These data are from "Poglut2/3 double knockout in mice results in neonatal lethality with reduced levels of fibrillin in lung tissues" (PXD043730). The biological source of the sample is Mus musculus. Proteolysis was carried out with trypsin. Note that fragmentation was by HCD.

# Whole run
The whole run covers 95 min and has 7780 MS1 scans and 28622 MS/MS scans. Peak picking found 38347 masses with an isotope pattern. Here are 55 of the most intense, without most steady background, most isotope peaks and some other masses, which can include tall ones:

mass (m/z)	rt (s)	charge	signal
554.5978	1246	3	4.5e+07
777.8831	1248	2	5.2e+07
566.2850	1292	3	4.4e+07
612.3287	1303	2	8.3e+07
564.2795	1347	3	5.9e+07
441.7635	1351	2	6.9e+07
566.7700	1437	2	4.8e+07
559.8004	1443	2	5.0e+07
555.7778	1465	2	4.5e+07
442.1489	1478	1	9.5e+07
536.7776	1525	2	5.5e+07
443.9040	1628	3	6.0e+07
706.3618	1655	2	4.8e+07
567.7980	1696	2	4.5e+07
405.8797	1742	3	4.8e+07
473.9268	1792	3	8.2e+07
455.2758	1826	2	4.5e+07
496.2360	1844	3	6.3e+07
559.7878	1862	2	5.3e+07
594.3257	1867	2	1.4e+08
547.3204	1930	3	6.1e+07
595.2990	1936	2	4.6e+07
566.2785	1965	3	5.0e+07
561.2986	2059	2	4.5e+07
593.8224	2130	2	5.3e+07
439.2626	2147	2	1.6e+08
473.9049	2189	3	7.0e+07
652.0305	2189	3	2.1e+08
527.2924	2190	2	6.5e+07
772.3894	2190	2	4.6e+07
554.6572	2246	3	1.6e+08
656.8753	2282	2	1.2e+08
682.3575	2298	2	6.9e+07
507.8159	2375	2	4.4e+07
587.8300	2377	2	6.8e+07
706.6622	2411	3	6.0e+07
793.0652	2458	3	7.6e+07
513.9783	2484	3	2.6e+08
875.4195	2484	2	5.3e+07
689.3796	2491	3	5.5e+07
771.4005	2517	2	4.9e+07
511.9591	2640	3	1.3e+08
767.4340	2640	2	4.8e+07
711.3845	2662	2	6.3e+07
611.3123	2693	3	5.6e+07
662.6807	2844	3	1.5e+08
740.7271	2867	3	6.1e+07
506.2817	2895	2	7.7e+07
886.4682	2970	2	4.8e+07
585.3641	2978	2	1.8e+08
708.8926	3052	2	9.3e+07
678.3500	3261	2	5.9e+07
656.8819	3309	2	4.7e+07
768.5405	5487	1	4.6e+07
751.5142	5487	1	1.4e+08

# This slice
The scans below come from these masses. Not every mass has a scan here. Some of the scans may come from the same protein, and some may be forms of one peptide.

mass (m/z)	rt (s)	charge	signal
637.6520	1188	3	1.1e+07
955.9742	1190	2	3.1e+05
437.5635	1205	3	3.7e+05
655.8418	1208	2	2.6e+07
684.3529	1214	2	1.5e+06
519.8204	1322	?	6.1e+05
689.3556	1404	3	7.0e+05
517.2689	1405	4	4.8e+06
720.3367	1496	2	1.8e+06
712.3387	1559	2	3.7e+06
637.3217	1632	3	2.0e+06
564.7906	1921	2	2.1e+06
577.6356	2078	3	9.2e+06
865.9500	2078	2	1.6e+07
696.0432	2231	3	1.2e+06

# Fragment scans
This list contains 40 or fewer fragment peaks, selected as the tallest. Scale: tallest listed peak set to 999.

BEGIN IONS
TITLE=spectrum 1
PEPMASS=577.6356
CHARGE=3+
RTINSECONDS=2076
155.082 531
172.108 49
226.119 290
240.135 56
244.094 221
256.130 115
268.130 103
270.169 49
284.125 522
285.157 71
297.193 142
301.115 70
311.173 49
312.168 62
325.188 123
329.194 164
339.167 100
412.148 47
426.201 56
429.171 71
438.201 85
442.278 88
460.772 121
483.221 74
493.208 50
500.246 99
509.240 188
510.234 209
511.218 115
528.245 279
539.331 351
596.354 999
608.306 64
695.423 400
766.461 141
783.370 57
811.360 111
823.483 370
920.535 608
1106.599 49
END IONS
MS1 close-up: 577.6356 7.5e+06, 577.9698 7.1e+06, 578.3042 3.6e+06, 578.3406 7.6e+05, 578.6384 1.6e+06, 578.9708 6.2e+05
Leading candidate: AGDQGVPGEPGAVGPLGPR
Conf.: 99%
Source protein: Collagen alpha-2(V) chain (Col5a2, Q3U962)
Peak identities: 155.082: internal-PG | 226.119: internal-PGA | 244.094: b3 | 270.169: y5^2 | 284.125: internal-PGE | 285.157: internal-QGV | 301.115: internal-GDQ | 311.173: internal-GVPG | 312.168: y3-NH3 | 325.188: internal-PGAV | 329.194: y3 | 412.148: b5-NH3 | 429.171: b5 | 438.201: internal-PGEPG | 442.278: y4 | 460.772: y10^2 | 500.246: a6 | 509.240: internal-PGEPGA | 510.234: b6-H2O | 511.218: b6-NH3 | 528.245: b6 | 539.331: y5 | 596.354: y6 | 695.423: y7 | 766.461: y8 | 783.370: a9 | 811.360: b9 | 823.483: y9 | 920.535: y10 | 1106.599: y12

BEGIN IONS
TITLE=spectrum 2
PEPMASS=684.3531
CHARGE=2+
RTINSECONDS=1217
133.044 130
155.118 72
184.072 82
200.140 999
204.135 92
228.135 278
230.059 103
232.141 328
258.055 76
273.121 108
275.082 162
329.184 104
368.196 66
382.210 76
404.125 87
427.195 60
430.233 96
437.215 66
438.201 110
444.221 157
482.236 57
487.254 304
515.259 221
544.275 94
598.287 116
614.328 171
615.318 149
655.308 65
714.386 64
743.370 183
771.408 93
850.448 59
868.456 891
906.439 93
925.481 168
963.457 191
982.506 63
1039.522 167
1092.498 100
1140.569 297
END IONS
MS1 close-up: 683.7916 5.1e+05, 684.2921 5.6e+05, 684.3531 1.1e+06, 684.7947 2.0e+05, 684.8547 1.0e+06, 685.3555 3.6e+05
Leading candidate: (cam)-GLTGNPGVQGPEGK
Conf.: 65%
Source protein: Collagen alpha-2(V) chain (Col5a2, Q3U962), if the peptide is right
Peak identities: 200.140: a2 | 204.135: y2 | 228.135: b2 | 273.121: internal-TGN | 329.184: b3 | 368.196: b4-H2O | 382.210: internal-PGVQ | 430.233: y4 | 482.236: b5-H2O | 487.254: y5 | 598.287: y6-NH3 | 615.318: y6 | 714.386: y7 | 771.408: y8 | 850.448: y9-H2O | 868.456: y9 | 982.506: y10 | 1039.522: y11 | 1140.569: y12

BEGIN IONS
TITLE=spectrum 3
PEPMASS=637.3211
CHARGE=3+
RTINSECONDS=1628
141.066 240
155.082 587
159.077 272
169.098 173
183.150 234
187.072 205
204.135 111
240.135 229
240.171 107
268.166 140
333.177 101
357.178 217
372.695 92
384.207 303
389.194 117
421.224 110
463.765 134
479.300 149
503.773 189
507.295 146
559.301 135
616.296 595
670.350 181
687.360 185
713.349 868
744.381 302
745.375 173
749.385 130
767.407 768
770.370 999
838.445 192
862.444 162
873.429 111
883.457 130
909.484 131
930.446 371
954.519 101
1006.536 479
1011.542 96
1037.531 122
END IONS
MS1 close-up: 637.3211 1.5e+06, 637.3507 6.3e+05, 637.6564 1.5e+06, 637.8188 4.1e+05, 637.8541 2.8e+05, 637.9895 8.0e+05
Leading candidate: GEPGPHGIQGPIGPPGEEGK
Conf.: 99%
Source protein: Collagen alpha-2(V) chain (Col5a2, Q3U962)
Peak identities: 159.077: a2 | 187.072: b2 | 204.135: y2 | 333.177: y3 | 357.178: y7^2 | 389.194: internal-PGPH | 559.301: internal-PGPHGI | 616.296: y6 | 687.360: b15-H2O^2 | 713.349: y7 | 770.370: y8 | 862.444: y18^2 | 873.429: b9 | 883.457: y9 | 930.446: b10 | 1037.531: y11
Further peaks fit a co-eluting peptide: GPLPAAPPTAPER/2 at m/z 637.35, with 155.082: b2 | 268.166: b3 | 507.295: b6 | 670.350: y6 | 767.407: y7 | 838.445: y8 | 909.484: y9 | 1006.536: y10

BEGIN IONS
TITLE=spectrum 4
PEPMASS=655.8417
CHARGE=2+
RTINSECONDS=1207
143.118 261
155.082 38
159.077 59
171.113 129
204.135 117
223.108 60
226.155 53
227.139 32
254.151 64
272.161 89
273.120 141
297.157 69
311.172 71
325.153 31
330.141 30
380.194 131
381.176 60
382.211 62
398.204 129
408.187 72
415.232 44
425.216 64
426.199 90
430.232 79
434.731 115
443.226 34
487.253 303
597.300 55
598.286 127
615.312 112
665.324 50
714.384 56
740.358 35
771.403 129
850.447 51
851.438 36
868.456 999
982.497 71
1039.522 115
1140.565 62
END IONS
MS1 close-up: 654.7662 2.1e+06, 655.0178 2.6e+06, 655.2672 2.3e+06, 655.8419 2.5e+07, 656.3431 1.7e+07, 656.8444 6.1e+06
Leading candidate: GLTGNPGVQGPEGK
Conf.: 99%
Source protein: Collagen alpha-2(V) chain (Col5a2, Q3U962)
Peak identities: 143.118: a2 | 155.082: internal-PG | 159.077: internal-TG | 171.113: b2 | 204.135: y2 | 254.151: b3-H2O | 272.161: b3 | 273.120: internal-TGN | 311.172: b4-H2O | 382.211: internal-PGVQ | 415.232: a5 | 425.216: b5-H2O | 426.199: b5-NH3 | 430.232: y4 | 434.731: y9^2 | 443.226: b5 | 487.253: y5 | 597.300: b7 | 598.286: y6-NH3 | 615.312: y6 | 714.384: y7 | 771.403: y8 | 850.447: y9-H2O | 868.456: y9 | 982.497: y10 | 1039.522: y11 | 1140.565: y12

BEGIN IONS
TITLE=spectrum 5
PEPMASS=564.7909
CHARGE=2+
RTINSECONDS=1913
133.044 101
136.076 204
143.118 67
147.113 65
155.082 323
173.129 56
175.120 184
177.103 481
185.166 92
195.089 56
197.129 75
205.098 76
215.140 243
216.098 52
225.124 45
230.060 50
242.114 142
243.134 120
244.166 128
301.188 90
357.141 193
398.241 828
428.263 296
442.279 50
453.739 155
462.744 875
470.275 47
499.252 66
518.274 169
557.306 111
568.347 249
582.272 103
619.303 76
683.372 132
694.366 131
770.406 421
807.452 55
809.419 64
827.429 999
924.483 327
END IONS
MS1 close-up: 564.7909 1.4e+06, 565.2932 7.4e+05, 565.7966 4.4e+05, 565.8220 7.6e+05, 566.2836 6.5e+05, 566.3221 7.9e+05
Leading candidate: GFPGSDGLPGPK
Conf.: 99%
Source protein: Collagen alpha-2(V) chain (Col5a2, Q3U962)
Peak identities: 147.113: y1 | 155.082: internal-PG | 177.103: a2 | 205.098: b2 | 242.114: internal-PGS | 244.166: y2 | 301.188: y3 | 357.141: internal-PGSD | 398.241: y4 | 453.739: y10-H2O^2 | 462.744: y10^2 | 568.347: y6 | 683.372: y7 | 770.406: y8 | 809.419: y9-H2O | 827.429: y9 | 924.483: y10

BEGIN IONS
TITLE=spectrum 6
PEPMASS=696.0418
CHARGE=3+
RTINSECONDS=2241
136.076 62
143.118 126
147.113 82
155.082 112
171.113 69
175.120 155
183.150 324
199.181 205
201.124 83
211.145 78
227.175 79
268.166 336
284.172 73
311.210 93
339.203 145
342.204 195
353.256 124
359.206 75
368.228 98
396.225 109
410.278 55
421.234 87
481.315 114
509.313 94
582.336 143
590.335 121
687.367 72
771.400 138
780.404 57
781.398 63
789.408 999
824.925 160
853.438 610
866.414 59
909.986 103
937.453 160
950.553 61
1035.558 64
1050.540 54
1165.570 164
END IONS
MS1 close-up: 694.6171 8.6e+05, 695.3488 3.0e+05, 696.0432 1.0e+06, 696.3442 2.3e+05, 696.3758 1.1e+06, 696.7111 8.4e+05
Leading candidate: LGPLGAP(ox)GEDGRPGPPGSIGIR
Conf.: 30%
Source protein: Collagen alpha-2(V) chain (Col5a2, Q3U962), if the peptide is right
Peak identities: 143.118: a2 | 155.082: internal-GP | 171.113: b2 | 175.120: y1 | 183.150: internal-PL-CO | 201.124: internal-SI | 211.145: internal-PL | 268.166: b3 | 339.203: internal-PLGA | 481.315: a6 | 509.313: b6 | 582.336: y12^2 | 771.400: b17^2 | 780.404: y16-H2O^2 | 789.408: y16^2 | 824.925: y17^2 | 853.438: y18^2 | 909.986: y19^2 | 950.553: y10

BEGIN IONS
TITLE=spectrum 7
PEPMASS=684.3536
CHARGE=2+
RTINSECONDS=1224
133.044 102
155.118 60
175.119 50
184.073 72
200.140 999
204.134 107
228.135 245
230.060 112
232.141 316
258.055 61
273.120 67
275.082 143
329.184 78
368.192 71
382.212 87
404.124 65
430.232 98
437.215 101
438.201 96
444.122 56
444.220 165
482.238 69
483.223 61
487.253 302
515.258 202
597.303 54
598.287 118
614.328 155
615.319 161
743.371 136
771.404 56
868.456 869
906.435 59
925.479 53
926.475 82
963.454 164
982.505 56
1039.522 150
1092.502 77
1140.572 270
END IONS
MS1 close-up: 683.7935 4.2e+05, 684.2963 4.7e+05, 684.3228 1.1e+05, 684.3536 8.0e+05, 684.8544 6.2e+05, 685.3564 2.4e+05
Relative to scan 4, the neutral mass is about 57.02 Da heavier. Recurring here: that scan's y4, y5, y6, y8, y9, y10, y11 and y12. Shifted by that mass: that scan's b2 to 228.135, b3 to 329.184.
Leading candidate: (cam)-GLTGNPGVQGPEGK
Conf.: 55%
Source protein: Collagen alpha-2(V) chain (Col5a2, Q3U962), if the peptide is right
Peak identities: 200.140: a2 | 204.134: y2 | 228.135: b2 | 273.120: internal-TGN | 329.184: b3 | 368.192: b4-H2O | 382.212: internal-PGVQ | 430.232: y4 | 482.238: b5-H2O | 483.223: b5-NH3 | 487.253: y5 | 597.303: b6 | 598.287: y6-NH3 | 615.319: y6 | 771.404: y8 | 868.456: y9 | 982.505: y10 | 1039.522: y11 | 1140.572: y12

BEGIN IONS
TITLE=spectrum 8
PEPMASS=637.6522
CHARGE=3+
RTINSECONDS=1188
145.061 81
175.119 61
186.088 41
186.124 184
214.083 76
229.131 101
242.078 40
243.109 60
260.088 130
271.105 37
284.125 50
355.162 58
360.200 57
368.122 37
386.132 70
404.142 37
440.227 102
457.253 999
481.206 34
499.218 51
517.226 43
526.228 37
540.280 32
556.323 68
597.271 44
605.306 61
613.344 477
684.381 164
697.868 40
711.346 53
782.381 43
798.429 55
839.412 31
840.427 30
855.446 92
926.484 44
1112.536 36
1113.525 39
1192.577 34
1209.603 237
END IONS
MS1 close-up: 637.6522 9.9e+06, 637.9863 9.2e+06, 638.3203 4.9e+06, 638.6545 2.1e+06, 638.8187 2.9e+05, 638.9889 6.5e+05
Leading candidate: GSSGDLGKPGEAGNAGVPGQR
Conf.: 99%
Source protein: Collagen alpha-2(V) chain (Col5a2, Q3U962)
Peak identities: 145.061: b2 | 175.119: y1 | 186.088: internal-NA | 186.124: internal-GK | 214.083: b3-H2O | 229.131: y4^2 | 242.078: internal-SGD-H2O | 243.109: internal-AGN | 260.088: internal-SGD | 271.105: b4-H2O | 284.125: internal-PGE | 355.162: internal-PGEA | 360.200: y3 | 386.132: b5-H2O | 404.142: b5 | 440.227: y4-NH3 | 457.253: y4 | 499.218: b6-H2O | 517.226: b6 | 526.228: internal-PGEAGN | 556.323: y5 | 605.306: y13^2 | 613.344: y6 | 684.381: y7 | 697.868: y15^2 | 798.429: y8 | 840.427: y18^2 | 855.446: y9 | 926.484: y10 | 1113.525: b13 | 1192.577: y13-NH3 | 1209.603: y13

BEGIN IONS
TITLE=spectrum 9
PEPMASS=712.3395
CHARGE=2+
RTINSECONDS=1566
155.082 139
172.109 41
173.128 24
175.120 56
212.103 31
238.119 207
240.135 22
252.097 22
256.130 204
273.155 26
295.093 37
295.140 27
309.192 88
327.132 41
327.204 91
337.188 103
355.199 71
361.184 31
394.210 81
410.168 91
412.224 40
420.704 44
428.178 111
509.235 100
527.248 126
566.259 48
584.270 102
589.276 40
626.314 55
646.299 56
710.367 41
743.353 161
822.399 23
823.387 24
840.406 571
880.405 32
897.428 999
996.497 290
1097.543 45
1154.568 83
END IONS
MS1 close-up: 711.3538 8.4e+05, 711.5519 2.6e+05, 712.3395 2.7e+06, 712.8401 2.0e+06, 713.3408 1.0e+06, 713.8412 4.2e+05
Leading candidate: GDPGTVGPPGPMGER
Conf.: 99%
Source protein: Collagen alpha-2(V) chain (Col5a2, Q3U962)
Peak identities: 155.082: internal-PG | 175.120: y1 | 238.119: internal-PGT-H2O | 252.097: b3-H2O | 256.130: internal-PGT | 327.132: b4 | 355.199: internal-PGTV | 361.184: y3 | 410.168: b5-H2O | 420.704: y8^2 | 428.178: b5 | 509.235: b6-H2O | 527.248: b6 | 566.259: b7-H2O | 584.270: b7 | 589.276: y5 | 626.314: y13^2 | 646.299: y6 | 743.353: y7 | 822.399: y8-H2O | 823.387: y8-NH3 | 840.406: y8 | 880.405: y9-NH3 | 897.428: y9 | 996.497: y10 | 1097.543: y11 | 1154.568: y12

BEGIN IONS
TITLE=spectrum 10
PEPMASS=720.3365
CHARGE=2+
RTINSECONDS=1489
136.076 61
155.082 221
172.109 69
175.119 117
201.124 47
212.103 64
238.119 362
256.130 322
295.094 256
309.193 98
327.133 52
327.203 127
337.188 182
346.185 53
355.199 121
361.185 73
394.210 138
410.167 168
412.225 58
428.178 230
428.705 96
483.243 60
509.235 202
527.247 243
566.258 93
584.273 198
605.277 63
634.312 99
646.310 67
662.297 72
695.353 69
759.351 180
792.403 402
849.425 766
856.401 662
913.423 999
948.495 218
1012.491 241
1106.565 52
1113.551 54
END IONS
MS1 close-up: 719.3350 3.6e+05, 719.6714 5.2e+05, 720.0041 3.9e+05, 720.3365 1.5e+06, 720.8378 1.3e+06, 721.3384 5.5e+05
Relative to scan 9, this peptide measures about 15.99 Da heavier. Recurring here: scan 9's b4, b5, b6, b7, y1 and y3. Shifted by that mass, divided by the ion's charge: scan 9's y5 to 605.277, y6 to 662.297, y7 to 759.351, y8 to 856.401, y8^2 to 428.705.
Leading candidate: GDPGTVGPPGPM(ox)GER
Conf.: 99%
Source protein: Collagen alpha-2(V) chain (Col5a2, Q3U962)
Peak identities: 155.082: internal-PG | 175.119: y1 | 201.124: internal-TV | 238.119: internal-PGT-H2O | 256.130: internal-PGT | 327.133: b4 | 355.199: internal-PGTV | 361.185: y3 | 410.167: b5-H2O | 428.178: b5 | 428.705: y8^2 | 509.235: b6-H2O | 527.247: b6 | 566.258: b7-H2O | 584.273: b7 | 605.277: y5 | 634.312: y13^2 | 662.297: y6 | 695.353: y7-CH4SO | 759.351: y7 | 792.403: y8-CH4SO | 849.425: y9-CH4SO | 856.401: y8 | 913.423: y9 | 948.495: y10-CH4SO | 1012.491: y10 | 1106.565: y12-CH4SO | 1113.551: y11

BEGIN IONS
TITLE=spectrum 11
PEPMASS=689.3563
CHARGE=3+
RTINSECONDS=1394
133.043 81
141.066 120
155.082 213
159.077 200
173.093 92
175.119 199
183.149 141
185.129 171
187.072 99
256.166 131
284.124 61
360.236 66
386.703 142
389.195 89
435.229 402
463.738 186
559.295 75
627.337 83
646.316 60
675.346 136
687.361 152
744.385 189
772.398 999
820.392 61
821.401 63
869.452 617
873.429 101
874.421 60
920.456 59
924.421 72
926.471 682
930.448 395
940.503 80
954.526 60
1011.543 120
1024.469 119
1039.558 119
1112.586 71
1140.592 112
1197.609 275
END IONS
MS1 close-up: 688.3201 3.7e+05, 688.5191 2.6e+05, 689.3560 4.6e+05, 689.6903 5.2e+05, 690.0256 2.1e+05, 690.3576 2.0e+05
Compared with scan 3, the neutral mass is about 156.11 Da heavier. Recurring here: that scan's b2, b9 and b10. Shifted by that mass, divided by the ion's charge: scan 3's y2 to 360.236 (y3 here), y6 to 772.398 (y7 here), y7 to 869.452 (y8 here), y7^2 to 435.229 (y8^2 here), y8 to 926.471 (y9 here).
Leading candidate: GEPGPHGIQGPIGPPGEEGKR
Conf.: 99%
Source protein: Collagen alpha-2(V) chain (Col5a2, Q3U962)
Peak identities: 155.082: internal-PG | 159.077: a2 | 175.119: y1 | 187.072: b2 | 284.124: b3 | 360.236: y3 | 386.703: y7^2 | 389.195: internal-PGPH | 435.229: y8^2 | 463.738: y9^2 | 627.337: y19^3 | 675.346: y6 | 687.361: b15-H2O^2 | 772.398: y7 | 869.452: y8 | 873.429: b9 | 926.471: y9 | 930.448: b10 | 940.503: y19^2 | 1039.558: y10 | 1112.586: a12 | 1140.592: b12 | 1197.609: b13

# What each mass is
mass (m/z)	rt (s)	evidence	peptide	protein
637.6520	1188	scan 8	GSSGDLGKPGEAGNAGVPGQR	Col5a2
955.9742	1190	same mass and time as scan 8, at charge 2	GSSGDLGKPGEAGNAGVPGQR	Col5a2
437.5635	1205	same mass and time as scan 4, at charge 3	GLTGNPGVQGPEGK	Col5a2
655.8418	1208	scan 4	GLTGNPGVQGPEGK	Col5a2
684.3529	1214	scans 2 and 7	(cam)-GLTGNPGVQGPEGK (uncertain)	Col5a2, if the peptide is right
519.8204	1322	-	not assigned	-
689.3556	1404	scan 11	GEPGPHGIQGPIGPPGEEGKR	Col5a2
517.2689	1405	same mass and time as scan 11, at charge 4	GEPGPHGIQGPIGPPGEEGKR	Col5a2
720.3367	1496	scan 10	GDPGTVGPPGPM(ox)GER	Col5a2
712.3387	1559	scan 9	GDPGTVGPPGPMGER	Col5a2
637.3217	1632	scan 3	GEPGPHGIQGPIGPPGEEGK	Col5a2
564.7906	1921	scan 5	GFPGSDGLPGPK	Col5a2
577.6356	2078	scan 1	AGDQGVPGEPGAVGPLGPR	Col5a2
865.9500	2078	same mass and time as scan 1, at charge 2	AGDQGVPGEPGAVGPLGPR	Col5a2
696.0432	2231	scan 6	LGPLGAP(ox)GEDGRPGPPGSIGIR (only a guess)	Col5a2, if the peptide is right

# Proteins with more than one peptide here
- Scans 1, 3, 4, 5, 8, 9, 10 and 11: 7 peptides of Collagen alpha-2(V) chain (Col5a2, Q3U962). These scans cover residues 481-501, 505-519, 526-537, 571-584, 619-639 and 690-708 of its 1497 residues. Scans 2, 6 and 7 may belong here too.